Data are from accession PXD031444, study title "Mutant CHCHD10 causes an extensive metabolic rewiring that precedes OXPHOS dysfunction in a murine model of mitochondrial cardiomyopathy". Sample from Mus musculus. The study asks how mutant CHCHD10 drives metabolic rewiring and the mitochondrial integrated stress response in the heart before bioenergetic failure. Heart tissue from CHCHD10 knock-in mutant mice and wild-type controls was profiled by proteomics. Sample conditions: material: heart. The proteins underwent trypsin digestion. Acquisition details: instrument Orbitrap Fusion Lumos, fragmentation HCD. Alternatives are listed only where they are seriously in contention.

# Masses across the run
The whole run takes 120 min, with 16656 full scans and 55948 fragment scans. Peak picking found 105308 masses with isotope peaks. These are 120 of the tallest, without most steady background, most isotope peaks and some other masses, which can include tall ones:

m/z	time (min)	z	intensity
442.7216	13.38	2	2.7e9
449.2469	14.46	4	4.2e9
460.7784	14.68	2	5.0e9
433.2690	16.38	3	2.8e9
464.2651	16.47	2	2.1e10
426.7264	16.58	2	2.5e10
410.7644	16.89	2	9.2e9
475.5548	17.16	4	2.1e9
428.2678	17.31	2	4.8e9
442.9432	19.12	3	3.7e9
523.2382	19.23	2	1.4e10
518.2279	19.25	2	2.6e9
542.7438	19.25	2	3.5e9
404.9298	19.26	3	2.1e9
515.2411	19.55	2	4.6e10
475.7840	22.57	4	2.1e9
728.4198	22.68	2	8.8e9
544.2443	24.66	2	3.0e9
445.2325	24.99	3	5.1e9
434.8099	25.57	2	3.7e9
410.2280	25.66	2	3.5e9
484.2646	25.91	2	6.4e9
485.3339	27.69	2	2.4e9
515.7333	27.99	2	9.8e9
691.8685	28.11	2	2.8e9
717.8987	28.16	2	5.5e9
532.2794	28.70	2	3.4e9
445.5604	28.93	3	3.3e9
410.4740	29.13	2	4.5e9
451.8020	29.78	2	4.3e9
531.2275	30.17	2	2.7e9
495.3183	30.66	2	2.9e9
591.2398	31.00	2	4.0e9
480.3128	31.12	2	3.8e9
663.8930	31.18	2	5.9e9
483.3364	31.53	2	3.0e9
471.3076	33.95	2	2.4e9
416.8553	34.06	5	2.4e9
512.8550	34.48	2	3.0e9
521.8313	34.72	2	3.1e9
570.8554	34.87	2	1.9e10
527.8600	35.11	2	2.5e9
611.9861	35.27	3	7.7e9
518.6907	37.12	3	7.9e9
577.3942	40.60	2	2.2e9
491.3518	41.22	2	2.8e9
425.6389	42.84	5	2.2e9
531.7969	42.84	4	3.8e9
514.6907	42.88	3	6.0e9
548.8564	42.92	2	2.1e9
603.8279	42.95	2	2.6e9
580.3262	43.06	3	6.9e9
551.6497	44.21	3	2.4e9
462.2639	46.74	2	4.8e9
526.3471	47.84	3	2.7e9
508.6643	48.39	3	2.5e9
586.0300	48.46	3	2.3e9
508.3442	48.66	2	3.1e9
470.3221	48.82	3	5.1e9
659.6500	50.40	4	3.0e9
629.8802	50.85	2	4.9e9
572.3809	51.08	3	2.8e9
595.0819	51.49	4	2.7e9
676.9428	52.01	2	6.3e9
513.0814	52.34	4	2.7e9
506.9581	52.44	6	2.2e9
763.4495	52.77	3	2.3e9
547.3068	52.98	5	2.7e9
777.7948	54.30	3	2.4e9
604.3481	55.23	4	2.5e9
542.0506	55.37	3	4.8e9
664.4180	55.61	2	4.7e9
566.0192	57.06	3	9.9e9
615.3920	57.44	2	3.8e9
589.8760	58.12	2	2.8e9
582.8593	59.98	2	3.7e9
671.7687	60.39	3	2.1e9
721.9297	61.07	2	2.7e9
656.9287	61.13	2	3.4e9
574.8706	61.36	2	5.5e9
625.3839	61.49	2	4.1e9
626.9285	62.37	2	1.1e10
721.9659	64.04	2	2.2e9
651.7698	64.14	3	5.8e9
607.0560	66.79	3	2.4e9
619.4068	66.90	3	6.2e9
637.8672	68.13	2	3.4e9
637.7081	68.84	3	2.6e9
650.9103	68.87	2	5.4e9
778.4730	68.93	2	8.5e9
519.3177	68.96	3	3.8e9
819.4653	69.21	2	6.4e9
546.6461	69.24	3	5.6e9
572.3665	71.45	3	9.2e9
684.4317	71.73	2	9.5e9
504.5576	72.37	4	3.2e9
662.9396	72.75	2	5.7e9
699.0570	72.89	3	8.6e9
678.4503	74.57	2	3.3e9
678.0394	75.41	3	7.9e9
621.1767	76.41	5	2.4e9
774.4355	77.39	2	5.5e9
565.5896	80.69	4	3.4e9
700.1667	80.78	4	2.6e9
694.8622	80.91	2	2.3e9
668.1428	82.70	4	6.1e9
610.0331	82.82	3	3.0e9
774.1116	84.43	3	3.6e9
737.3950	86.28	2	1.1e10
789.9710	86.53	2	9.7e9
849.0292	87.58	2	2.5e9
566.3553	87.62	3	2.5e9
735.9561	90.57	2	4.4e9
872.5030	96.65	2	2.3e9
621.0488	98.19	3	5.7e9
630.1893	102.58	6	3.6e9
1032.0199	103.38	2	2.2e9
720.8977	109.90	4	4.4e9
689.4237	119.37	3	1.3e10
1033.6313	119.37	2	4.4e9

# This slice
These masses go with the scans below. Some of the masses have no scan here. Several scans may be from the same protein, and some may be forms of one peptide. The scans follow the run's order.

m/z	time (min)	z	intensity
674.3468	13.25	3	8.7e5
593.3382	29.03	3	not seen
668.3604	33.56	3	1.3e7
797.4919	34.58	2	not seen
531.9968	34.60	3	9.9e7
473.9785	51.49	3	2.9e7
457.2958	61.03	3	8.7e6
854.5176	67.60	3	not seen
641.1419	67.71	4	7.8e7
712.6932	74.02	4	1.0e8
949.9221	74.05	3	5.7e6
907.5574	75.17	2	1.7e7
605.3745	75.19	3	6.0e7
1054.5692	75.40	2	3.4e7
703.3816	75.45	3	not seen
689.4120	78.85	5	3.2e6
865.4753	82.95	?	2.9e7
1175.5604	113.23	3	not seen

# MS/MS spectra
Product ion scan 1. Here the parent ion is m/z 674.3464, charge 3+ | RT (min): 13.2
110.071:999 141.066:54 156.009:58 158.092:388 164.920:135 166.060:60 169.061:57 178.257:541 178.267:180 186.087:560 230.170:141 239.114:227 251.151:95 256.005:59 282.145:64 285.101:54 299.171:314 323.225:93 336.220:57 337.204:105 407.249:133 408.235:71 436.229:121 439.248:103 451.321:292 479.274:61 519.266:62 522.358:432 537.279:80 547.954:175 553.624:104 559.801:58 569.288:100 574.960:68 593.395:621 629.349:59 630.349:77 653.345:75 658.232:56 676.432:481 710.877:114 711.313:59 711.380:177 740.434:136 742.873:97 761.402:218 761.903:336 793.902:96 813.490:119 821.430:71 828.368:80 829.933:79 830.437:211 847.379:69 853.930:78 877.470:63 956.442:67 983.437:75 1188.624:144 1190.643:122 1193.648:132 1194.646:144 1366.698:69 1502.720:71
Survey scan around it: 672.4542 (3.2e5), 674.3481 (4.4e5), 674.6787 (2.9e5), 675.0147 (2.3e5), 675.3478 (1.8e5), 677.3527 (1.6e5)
Assignment: NAIHTYTQAGSHM(ox)AAK(tmtpro) (prob. 98%)
Protein: Catalase (Cat, P24270)
Marked peaks:
110.071 → imm. H
158.092 → a2
169.061 → b2-NH3
186.087 → b2
239.114 → internal HT
251.151 → internal IH
282.145 → b3-NH3
285.101 → internal HM(ox)
299.171 → b3
407.249 → y5-CH4SO++
408.235 → a4
436.229 → b4
439.248 → y5++
451.321 → y1
519.266 → b5-H2O
522.358 → y2
537.279 → b5
574.960 → y13+++
593.395 → y3
676.432 → y4-CH4SO
710.877 → y11-CH4SO++
711.380 → y11-CH4SO++ isotope
740.434 → y4
742.873 → y11++
813.490 → y5-CH4SO

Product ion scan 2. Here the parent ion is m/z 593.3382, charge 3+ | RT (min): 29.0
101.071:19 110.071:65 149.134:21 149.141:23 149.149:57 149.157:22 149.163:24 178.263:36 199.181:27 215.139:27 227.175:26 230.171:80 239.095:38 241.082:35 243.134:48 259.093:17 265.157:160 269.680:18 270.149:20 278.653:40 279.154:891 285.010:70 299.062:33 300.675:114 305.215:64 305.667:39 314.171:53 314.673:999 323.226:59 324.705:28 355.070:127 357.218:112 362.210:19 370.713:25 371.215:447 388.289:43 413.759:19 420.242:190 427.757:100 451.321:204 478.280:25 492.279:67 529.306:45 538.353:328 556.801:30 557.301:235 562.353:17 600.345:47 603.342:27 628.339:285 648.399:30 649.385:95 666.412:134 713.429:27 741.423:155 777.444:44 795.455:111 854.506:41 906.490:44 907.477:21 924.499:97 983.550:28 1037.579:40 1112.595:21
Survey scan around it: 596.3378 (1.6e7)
Assignment: (tmtpro)-DHALLEEQSK(tmtpro) (prob. 99%)
Protein: Alpha-actinin-4 (Actn4, P57780)
Marked peaks:
101.071 → imm. Q
110.071 → imm. H
199.181 → internal LL-CO
215.139 → internal LE-CO
227.175 → internal LL
241.082 → internal EE-H2O
243.134 → internal LE
259.093 → internal EE
269.680 → y2++
270.149 → b2-H2O++
279.154 → b2++
305.215 → cleaved tag
305.667 → b3-H2O++
314.673 → b3++
324.705 → y3-H2O++
362.210 → b4-H2O++
371.215 → b4++
420.242 → b1
427.757 → b5++
451.321 → y1
492.279 → b6++
529.306 → a2
538.353 → y2
556.801 → b7++
557.301 → b2
600.345 → a3
628.339 → b3
648.399 → y3-H2O
649.385 → y3-NH3
666.412 → y3
713.429 → a4
741.423 → b4
777.444 → y4-H2O
795.455 → y4
854.506 → b5
906.490 → y5-H2O
907.477 → y5-NH3
924.499 → y5
983.550 → b6
1037.579 → y6
1112.595 → b7

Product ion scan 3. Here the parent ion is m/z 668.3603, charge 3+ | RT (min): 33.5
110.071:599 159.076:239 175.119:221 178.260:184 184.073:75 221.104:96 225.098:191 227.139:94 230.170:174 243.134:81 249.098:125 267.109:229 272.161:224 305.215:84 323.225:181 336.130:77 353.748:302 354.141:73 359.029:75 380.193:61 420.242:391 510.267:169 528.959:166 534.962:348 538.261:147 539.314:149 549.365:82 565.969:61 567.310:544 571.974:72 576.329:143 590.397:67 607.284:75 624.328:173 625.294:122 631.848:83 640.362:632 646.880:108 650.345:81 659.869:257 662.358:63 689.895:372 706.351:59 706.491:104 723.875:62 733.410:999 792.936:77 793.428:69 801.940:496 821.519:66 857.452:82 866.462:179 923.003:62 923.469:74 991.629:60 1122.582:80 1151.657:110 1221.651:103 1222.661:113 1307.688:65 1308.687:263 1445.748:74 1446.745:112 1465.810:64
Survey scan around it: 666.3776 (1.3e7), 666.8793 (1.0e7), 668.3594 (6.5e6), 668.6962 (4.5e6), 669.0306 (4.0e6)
Assignment: SALEHSVQC(cam)AVDVK(tmtpro)R (prob. 99%)
Protein: Catalase (Cat, P24270)
Marked peaks:
110.071 → imm. H
159.076 → b2
175.119 → y1
225.098 → internal HS
243.134 → internal LE
249.098 → internal EH-H2O
267.109 → internal EH
272.161 → b3
305.215 → cleaved tag
336.130 → internal EHS-H2O
353.748 → y3++
354.141 → internal EHS
380.193 → internal LEH
510.267 → a5
538.261 → b5
576.329 → y7++
590.397 → y2-NH3
607.284 → b6-H2O
625.294 → b6
631.848 → y8-NH3++
640.362 → y8++
662.358 → prec-H2O+++
689.895 → y9++
706.351 → b7-H2O
706.491 → y3
733.410 → y10++
792.936 → y11-H2O++
793.428 → y11-NH3++
801.940 → y11++
821.519 → y4
857.452 → y12-H2O++
866.462 → y12++
923.003 → y13++
991.629 → y6
1151.657 → y7
1465.810 → y10

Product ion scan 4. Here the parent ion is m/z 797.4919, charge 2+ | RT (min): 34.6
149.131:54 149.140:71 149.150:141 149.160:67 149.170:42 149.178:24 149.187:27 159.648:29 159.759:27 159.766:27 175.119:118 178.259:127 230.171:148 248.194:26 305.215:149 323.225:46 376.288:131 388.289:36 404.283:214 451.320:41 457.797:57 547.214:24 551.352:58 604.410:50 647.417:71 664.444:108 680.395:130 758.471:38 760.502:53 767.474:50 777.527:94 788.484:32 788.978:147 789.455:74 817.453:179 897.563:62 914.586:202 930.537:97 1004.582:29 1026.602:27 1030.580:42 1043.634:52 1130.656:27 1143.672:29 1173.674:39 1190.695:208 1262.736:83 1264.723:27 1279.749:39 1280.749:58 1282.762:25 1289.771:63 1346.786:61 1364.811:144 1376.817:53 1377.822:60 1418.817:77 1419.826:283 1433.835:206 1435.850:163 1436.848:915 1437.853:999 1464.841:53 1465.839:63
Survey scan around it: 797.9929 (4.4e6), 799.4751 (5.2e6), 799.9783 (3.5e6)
Assignment: (tmtpro)-VFEHIGK(tmtpro)R (prob. 99%)
Protein: Catalase (Cat, P24270)
Marked peaks:
175.119 → y1
305.215 → cleaved tag
376.288 → a1
404.283 → b1
457.797 → y5++
551.352 → b2
647.417 → y3-NH3
664.444 → y3
680.395 → b3
760.502 → y4-NH3
777.527 → y4
788.484 → prec-H2O++
788.978 → prec-NH3++
789.455 → a4
817.453 → b4
897.563 → y5-NH3
914.586 → y5
930.537 → b5
1026.602 → y6-NH3
1043.634 → y6
1173.674 → y7-NH3
1190.695 → y7

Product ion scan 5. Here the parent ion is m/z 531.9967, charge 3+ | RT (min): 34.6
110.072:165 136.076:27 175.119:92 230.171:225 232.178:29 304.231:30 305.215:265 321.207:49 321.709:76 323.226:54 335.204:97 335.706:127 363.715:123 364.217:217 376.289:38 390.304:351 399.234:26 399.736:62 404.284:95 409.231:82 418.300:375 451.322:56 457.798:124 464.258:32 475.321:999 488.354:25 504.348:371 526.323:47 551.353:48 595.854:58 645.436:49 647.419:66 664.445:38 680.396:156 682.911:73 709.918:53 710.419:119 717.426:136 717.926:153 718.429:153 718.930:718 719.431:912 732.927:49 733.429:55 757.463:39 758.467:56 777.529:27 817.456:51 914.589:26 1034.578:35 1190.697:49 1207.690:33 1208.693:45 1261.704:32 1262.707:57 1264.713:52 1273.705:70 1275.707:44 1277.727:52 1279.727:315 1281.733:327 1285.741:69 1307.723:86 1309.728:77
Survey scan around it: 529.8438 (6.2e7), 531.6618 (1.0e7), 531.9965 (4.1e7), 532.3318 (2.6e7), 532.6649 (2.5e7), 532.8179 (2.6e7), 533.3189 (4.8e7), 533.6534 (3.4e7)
The same neutral mass as scan 4, at another charge and at about the same time. Shared peaks include scan 4's b3, b4, y1, y3, y4, y5, y5++ and y7.
Assignment: (tmtpro)-VFEHIGK(tmtpro)R (prob. 90%)
Protein: Catalase (Cat, P24270)
Marked peaks:
110.072 → imm. H
175.119 → y1
305.215 → cleaved tag
376.289 → a1
404.284 → b1
409.231 → b4++
457.798 → y5++
526.323 → prec-NH3+++
551.353 → b2
595.854 → y7++
647.419 → y3-NH3
664.445 → y3
680.396 → b3
777.529 → y4
817.456 → b4
914.589 → y5
1190.697 → y7

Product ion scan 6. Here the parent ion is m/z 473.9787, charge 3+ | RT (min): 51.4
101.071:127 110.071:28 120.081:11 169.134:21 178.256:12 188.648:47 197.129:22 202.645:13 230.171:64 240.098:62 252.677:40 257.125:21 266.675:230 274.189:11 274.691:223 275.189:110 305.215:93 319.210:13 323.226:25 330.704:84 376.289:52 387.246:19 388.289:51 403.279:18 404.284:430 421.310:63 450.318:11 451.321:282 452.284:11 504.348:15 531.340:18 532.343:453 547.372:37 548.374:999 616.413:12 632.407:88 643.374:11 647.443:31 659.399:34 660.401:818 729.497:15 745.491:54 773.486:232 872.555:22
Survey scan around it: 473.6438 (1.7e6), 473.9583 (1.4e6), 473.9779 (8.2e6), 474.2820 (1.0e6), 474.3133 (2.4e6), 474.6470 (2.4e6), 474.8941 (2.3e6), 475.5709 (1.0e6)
Assignment: (tmtpro)-VQQLVPK(tmtpro) (prob. 99%)
Protein: Alpha-actinin-4 (Actn4, P57780)
Marked peaks:
101.071 → imm. Q
169.134 → internal VP-CO
197.129 → internal VP
257.125 → internal QQ
274.691 → y2++
305.215 → cleaved tag
376.289 → a1
404.284 → b1
451.321 → y1
504.348 → a2
532.343 → b2
548.374 → y2
632.407 → a3
643.374 → b3-NH3
647.443 → y3
660.401 → b3
745.491 → a4
773.486 → b4
872.555 → b5

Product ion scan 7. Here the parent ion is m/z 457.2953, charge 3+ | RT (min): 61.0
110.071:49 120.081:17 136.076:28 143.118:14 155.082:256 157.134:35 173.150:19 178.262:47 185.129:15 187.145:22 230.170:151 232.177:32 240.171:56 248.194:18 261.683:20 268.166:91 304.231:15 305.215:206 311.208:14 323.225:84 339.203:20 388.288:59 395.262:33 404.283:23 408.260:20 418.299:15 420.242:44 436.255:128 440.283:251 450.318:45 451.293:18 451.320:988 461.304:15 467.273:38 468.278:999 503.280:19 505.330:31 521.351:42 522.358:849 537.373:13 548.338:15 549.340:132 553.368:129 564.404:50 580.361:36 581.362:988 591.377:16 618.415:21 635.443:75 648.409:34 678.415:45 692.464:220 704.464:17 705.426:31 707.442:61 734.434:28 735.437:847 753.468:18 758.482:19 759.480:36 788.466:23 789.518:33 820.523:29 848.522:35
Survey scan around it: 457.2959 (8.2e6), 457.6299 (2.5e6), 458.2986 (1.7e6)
Assignment: (tmtpro)-YLPGLAK(tmtpro) (prob. 99%)
Protein: Glutaryl-CoA dehydrogenase, mitochondrial (Gcdh, Q60759)
Marked peaks:
136.076 → imm. Y
155.082 → internal PG
157.134 → internal LA-CO
185.129 → internal LA
261.683 → y2++
268.166 → internal LPG
305.215 → cleaved tag
339.203 → internal PGLA
395.262 → y5++
440.283 → a1
451.293 → prec-H2O+++
451.320 → y1
468.278 → b1
505.330 → y2-NH3
522.358 → y2
553.368 → a2
581.362 → b2
618.415 → y3-NH3
635.443 → y3
678.415 → b3
692.464 → y4
707.442 → a4
735.437 → b4
789.518 → y5
820.523 → a5
848.522 → b5

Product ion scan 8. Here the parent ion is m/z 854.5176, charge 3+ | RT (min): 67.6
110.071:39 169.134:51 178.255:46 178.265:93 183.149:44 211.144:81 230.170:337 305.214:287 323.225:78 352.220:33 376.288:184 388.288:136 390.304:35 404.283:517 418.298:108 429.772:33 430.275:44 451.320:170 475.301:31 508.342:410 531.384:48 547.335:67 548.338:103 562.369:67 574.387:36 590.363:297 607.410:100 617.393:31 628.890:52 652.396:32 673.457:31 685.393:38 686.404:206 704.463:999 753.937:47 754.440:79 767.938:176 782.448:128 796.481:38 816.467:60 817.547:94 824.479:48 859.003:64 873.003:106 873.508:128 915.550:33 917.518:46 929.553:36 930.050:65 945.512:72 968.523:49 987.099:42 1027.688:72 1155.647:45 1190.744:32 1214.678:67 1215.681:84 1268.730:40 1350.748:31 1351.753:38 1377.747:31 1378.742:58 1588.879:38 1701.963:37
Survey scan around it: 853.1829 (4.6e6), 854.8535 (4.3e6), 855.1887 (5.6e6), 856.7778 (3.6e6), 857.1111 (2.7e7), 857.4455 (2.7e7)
Assignment: (tmtpro)-VWPHK(tmtpro)DYPLIPVGK(tmtpro) (prob. 99%)
Protein: Catalase (Cat, P24270)
Marked peaks:
110.071 → imm. H
183.149 → internal PL-CO
211.144 → internal PL
305.214 → cleaved tag
376.288 → a1
404.283 → b1
451.320 → y1
508.342 → y2
548.338 → internal K(tmtpro)D
562.369 → a2
590.363 → b2
607.410 → y3
628.890 → b5++
685.393 → internal HK(tmtpro)D
686.404 → b6++
704.463 → y4
767.938 → b7++
782.448 → internal PHK(tmtpro)D
796.481 → a4
816.467 → b8++
817.547 → y5
824.479 → b4
873.003 → b9++
873.508 → b9++ isotope
929.553 → b10++
930.050 → b10++ isotope
945.512 → internal PHK(tmtpro)DY
1027.688 → y7
1190.744 → y8

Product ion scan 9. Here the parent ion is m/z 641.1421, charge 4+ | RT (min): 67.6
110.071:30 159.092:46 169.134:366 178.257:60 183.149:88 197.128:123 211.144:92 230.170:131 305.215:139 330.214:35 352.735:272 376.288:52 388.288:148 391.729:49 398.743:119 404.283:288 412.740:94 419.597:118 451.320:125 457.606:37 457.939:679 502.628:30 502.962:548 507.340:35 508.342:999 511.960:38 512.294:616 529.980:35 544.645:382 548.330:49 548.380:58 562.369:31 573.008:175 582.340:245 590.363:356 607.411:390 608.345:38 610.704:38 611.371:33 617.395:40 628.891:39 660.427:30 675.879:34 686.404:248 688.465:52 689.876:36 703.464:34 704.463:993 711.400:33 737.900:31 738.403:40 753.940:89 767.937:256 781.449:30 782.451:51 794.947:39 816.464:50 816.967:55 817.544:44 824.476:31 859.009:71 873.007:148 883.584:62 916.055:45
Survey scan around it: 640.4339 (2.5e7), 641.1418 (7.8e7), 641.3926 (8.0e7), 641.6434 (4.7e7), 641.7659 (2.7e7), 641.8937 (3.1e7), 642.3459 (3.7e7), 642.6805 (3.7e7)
The same neutral mass as scan 8, in a different charge state and at about the same time. Shared peaks include scan 8's b7++, b8++, b9++, y1, y2, y3, y4 and y5.
Assignment: (tmtpro)-VWPHK(tmtpro)DYPLIPVGK(tmtpro) (prob. 99%)
Protein: Catalase (Cat, P24270)
Marked peaks:
110.071 → imm. H
159.092 → imm. W
169.134 → internal PV-CO
183.149 → internal PL-CO
197.128 → internal PV
211.144 → internal PL
305.215 → cleaved tag
352.735 → y4++
376.288 → a1
404.283 → b1
412.740 → b4++
419.597 → b5+++
451.320 → y1
457.939 → b6+++
508.342 → y2
512.294 → b7+++
544.645 → b8+++
562.369 → a2
582.340 → b9+++
590.363 → b2
607.411 → y3
628.891 → b5++
686.404 → b6++
704.463 → y4
711.400 → internal K(tmtpro)DY
767.937 → b7++
782.451 → internal PHK(tmtpro)D
816.464 → b8++
816.967 → b8++ isotope
817.544 → y5
824.476 → b4
873.007 → b9++

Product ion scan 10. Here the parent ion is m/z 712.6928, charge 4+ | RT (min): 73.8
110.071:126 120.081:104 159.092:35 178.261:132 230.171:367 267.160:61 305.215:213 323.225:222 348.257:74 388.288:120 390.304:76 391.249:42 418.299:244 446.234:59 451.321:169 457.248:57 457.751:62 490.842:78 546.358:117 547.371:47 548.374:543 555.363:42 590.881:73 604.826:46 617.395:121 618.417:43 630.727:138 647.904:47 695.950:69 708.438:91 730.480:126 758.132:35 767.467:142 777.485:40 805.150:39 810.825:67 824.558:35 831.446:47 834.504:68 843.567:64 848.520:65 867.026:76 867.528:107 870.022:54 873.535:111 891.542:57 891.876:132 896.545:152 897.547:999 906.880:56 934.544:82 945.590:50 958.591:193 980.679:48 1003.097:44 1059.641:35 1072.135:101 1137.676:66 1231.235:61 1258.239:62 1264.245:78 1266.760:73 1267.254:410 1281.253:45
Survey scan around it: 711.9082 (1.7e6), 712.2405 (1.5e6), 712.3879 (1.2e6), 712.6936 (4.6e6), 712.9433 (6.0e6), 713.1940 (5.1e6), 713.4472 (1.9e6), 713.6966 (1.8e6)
Assignment: (tmtpro)-IQALLDK(tmtpro)YNAEK(tmtpro)PK(tmtpro) (prob. 99%)
Protein: Catalase (Cat, P24270)
Marked peaks:
305.215 → cleaved tag
390.304 → a1
418.299 → b1
451.321 → y1
490.842 → y3++
546.358 → b2
548.374 → y2
555.363 → y4++
590.881 → y5++
617.395 → b3
630.727 → y8+++
647.904 → y6++
695.950 → b7++
708.438 → prec-NH3++++
730.480 → b4
767.467 → b12+++
777.485 → b8++
810.825 → y13+++
834.504 → b9++
843.567 → b5
870.022 → b10++
934.544 → b11++
945.590 → y8++
958.591 → b6
980.679 → y3
1003.097 → y9++
1059.641 → y10++

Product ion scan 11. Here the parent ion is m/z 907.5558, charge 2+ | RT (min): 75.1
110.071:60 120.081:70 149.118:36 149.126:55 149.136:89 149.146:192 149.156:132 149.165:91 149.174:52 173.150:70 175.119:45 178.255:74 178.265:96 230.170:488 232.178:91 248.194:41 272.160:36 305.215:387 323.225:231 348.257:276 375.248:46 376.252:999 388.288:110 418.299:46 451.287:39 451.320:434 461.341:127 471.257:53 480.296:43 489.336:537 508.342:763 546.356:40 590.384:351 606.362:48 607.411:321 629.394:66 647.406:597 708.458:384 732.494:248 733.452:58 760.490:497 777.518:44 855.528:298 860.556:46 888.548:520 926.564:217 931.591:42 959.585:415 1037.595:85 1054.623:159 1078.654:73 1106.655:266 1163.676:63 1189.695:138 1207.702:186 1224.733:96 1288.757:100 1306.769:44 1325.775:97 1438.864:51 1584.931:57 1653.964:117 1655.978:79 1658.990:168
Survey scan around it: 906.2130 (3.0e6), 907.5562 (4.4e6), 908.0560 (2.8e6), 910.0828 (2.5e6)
Assignment: (tmtpro)-AITGIQAFTVGK(tmtpro) (prob. 99%)
Protein: Glutaryl-CoA dehydrogenase, mitochondrial (Gcdh, Q60759)
Marked peaks:
120.081 → imm. F
272.160 → internal ITG
305.215 → cleaved tag
348.257 → a1
376.252 → b1
451.320 → y1
461.341 → a2
489.336 → b2
508.342 → y2
590.384 → b3
607.411 → y3
629.394 → b4-H2O
647.406 → b4
708.458 → y4
732.494 → a5
760.490 → b5
855.528 → y5
860.556 → a6
888.548 → b6
926.564 → y6
931.591 → a7
959.585 → b7
1037.595 → y7-NH3
1054.623 → y7
1078.654 → a8
1106.655 → b8
1189.695 → b9-H2O
1207.702 → b9
1224.733 → y9
1288.757 → b10-H2O
1306.769 → b10
1325.775 → y10
1438.864 → y11

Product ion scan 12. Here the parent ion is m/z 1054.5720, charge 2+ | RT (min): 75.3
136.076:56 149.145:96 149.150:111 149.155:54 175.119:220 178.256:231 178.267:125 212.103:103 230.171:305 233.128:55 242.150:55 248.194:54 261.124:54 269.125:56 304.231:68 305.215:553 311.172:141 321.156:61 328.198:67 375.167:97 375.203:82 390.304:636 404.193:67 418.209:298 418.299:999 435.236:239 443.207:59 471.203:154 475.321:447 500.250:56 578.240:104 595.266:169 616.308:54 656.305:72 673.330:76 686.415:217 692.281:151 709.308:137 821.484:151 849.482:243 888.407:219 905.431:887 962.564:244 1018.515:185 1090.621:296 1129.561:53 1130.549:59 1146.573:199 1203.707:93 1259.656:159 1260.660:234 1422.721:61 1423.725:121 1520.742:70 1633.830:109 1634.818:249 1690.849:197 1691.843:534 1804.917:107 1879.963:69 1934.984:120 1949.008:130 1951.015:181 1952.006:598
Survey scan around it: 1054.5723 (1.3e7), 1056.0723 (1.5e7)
Assignment: (tmtpro)-LGPNYLQIPVNC(cam)PYR (prob. 99%)
Protein: Catalase (Cat, P24270)
Marked peaks:
136.076 → imm. Y
175.119 → y1
212.103 → internal PN
233.128 → internal PY-CO
242.150 → internal LQ
261.124 → internal PY
269.125 → internal GPN
305.215 → cleaved tag
311.172 → internal PVN
321.156 → y2-NH3
375.167 → internal PNY
390.304 → a1
418.209 → y3-NH3
418.299 → b1
435.236 → y3
471.203 → internal PVNC(cam)
475.321 → b2
578.240 → y4-NH3
595.266 → y4
616.308 → internal PNYLQ
686.415 → b4
692.281 → y5-NH3
709.308 → y5
821.484 → a5
849.482 → b5
888.407 → y7-NH3
905.431 → y7
962.564 → b6
1018.515 → y8
1090.621 → b7
1146.573 → y9
1203.707 → b8
1259.656 → y10
1260.660 → y10 isotope
1422.721 → y11
1633.830 → y13
1690.849 → y14

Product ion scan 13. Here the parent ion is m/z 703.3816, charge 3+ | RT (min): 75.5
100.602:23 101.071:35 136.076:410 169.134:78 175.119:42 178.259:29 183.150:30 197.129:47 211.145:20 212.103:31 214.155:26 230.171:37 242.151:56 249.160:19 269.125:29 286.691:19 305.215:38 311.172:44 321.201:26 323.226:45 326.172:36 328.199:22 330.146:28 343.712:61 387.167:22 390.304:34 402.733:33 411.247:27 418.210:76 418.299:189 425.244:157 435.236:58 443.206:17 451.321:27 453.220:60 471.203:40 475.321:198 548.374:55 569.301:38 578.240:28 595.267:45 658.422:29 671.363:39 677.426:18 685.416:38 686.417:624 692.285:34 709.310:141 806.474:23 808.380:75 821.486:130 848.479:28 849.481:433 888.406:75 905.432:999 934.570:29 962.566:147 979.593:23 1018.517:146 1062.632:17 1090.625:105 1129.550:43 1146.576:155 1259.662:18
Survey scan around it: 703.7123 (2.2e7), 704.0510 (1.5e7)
Same neutral mass as scan 12, in a different charge state and at about the same time. Recurring here: scan 12's y1, y3, y4, y5, y7, y8, y9 and y10.
Assignment: (tmtpro)-LGPNYLQIPVNC(cam)PYR (prob. 99%)
Protein: Catalase (Cat, P24270)
Marked peaks:
101.071 → imm. Q
136.076 → imm. Y
169.134 → internal PV-CO
175.119 → y1
183.150 → internal IP-CO
197.129 → internal PV
211.145 → internal IP
212.103 → internal PN
214.155 → internal LQ-CO
242.151 → internal LQ
269.125 → internal GPN
305.215 → cleaved tag
311.172 → internal PVN
390.304 → a1
418.210 → y3-NH3
418.299 → b1
435.236 → y3
453.220 → y7++
471.203 → internal PVNC(cam)
475.321 → b2
578.240 → y4-NH3
595.267 → y4
658.422 → a4
686.417 → b4
692.285 → y5-NH3
709.310 → y5
808.380 → y6
821.486 → a5
849.481 → b5
888.406 → y7-NH3
905.432 → y7
934.570 → a6
962.566 → b6
1018.517 → y8
1062.632 → a7
1090.625 → b7
1129.550 → y9-NH3
1146.576 → y9
1259.662 → y10

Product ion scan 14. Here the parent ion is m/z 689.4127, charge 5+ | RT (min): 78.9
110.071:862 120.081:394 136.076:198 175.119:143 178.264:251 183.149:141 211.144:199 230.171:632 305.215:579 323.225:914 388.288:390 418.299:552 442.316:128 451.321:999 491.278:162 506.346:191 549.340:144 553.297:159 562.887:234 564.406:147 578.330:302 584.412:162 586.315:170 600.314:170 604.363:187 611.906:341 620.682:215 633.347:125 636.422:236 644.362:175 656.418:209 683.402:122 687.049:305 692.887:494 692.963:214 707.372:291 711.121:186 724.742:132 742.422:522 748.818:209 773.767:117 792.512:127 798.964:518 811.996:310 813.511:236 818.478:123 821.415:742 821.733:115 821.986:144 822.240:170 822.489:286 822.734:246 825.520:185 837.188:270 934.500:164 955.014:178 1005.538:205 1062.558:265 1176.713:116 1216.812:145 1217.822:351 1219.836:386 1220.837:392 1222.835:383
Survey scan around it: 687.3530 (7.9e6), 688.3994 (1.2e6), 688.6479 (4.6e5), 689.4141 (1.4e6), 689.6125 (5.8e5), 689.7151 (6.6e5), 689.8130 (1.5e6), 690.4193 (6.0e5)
Assignment: (tmtpro)-LC(cam)ENIAGHLK(tmtpro)DAQLFIQK(tmtpro)K(tmtpro) (prob. 99%)
Protein: Catalase (Cat, P24270)
Marked peaks:
110.071 → imm. H
120.081 → imm. F
305.215 → cleaved tag
418.299 → b1
442.316 → y2++
451.321 → y1
506.346 → y3++
562.887 → y4++
578.330 → b2
600.314 → b8++
620.682 → b11+++
636.422 → y5++
644.362 → b12+++
687.049 → b13+++
692.963 → y6++
707.372 → b3
711.121 → y10+++
724.742 → b14+++
748.818 → y11+++
773.767 → b15+++
792.512 → y8++
813.511 → y13+++
821.415 → b4
837.188 → y14+++
934.500 → b5
1005.538 → b6
1062.558 → b7

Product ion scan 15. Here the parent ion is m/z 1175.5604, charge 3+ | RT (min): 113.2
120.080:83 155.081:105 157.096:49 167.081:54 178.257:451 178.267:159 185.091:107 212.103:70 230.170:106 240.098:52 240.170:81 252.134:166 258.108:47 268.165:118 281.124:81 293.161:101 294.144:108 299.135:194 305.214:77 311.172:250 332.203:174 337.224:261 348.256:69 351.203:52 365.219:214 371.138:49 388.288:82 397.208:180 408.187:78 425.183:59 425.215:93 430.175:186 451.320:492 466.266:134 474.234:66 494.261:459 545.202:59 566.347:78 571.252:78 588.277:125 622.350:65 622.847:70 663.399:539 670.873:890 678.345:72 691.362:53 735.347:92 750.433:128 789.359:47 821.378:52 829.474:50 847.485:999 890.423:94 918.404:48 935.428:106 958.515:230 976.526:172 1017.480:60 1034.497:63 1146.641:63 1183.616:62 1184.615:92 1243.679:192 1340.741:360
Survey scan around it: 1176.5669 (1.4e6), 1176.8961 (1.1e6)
Assignment: NPVNYFAEVEQMAFDPSNMPPGIEPSPDK(tmtpro) (prob. 99%)
Protein: Catalase (Cat, P24270)
Marked peaks:
120.080 → imm. F
155.081 → internal PG
157.096 → internal PS-CO
167.081 → internal PS-H2O
185.091 → internal PS
212.103 → b2
240.098 → internal EQ-H2O
252.134 → internal PPG
258.108 → internal EQ
268.165 → internal PGI
281.124 → internal PSN-H2O
293.161 → b3-H2O
294.144 → b3-NH3
299.135 → internal PSN
305.214 → cleaved tag
311.172 → b3
332.203 → y3++
365.219 → internal PPGI
397.208 → internal PGIE
408.187 → b4-NH3
425.183 → internal NYF
425.215 → b4
430.175 → internal PSNM
451.320 → y1
474.234 → internal PVNY
494.261 → internal PPGIE
566.347 → y2
571.252 → b5-NH3
588.277 → b5
622.350 → y9++
622.847 → y9++ isotope
663.399 → y3
670.873 → y10++
735.347 → b6
750.433 → y4
789.359 → b7-NH3
829.474 → y5-H2O
847.485 → y5
918.404 → b8-NH3
935.428 → b8
958.515 → y6-H2O
976.526 → y6
1034.497 → b9
1146.641 → y8
1243.679 → y9
1340.741 → y10

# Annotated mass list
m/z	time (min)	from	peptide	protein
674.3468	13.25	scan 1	NAIHTYTQAGSHM(ox)AAK(tmtpro)	Cat
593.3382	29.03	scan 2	(tmtpro)-DHALLEEQSK(tmtpro)	Actn4
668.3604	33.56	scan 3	SALEHSVQC(cam)AVDVK(tmtpro)R	Cat
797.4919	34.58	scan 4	(tmtpro)-VFEHIGK(tmtpro)R	Cat
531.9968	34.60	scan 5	(tmtpro)-VFEHIGK(tmtpro)R	Cat
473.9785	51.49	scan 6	(tmtpro)-VQQLVPK(tmtpro)	Actn4
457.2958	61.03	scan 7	(tmtpro)-YLPGLAK(tmtpro)	Gcdh
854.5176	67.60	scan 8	(tmtpro)-VWPHK(tmtpro)DYPLIPVGK(tmtpro)	Cat
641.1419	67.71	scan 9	(tmtpro)-VWPHK(tmtpro)DYPLIPVGK(tmtpro)	Cat
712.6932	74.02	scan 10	(tmtpro)-IQALLDK(tmtpro)YNAEK(tmtpro)PK(tmtpro)	Cat
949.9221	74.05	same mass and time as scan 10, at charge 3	(tmtpro)-IQALLDK(tmtpro)YNAEK(tmtpro)PK(tmtpro)	Cat
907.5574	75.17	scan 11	(tmtpro)-AITGIQAFTVGK(tmtpro)	Gcdh
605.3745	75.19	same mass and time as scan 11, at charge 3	(tmtpro)-AITGIQAFTVGK(tmtpro)	Gcdh
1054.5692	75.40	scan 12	(tmtpro)-LGPNYLQIPVNC(cam)PYR	Cat
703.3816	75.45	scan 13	(tmtpro)-LGPNYLQIPVNC(cam)PYR	Cat
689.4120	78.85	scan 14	(tmtpro)-LC(cam)ENIAGHLK(tmtpro)DAQLFIQK(tmtpro)K(tmtpro)	Cat
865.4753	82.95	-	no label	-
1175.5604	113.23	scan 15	NPVNYFAEVEQMAFDPSNMPPGIEPSPDK(tmtpro)	Cat

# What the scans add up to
- Scans 1, 3, 4, 5, 8, 9, 10, 12, 13, 14 and 15: 8 peptides of Catalase (Cat, P24270). These scans cover residues 99-106, 302-315, 321-349, 366-380, 417-431, 459-477 and 493-522 of its 527 residues.
- Scans 2 and 6: 2 peptides of Alpha-actinin-4 (Actn4, P57780). These scans cover residues 627-633 and 635-644 of its 912 residues.
- Scans 7 and 11: 2 peptides of Glutaryl-CoA dehydrogenase, mitochondrial (Gcdh, Q60759). These scans cover residues 164-170 and 427-438 of its 438 residues.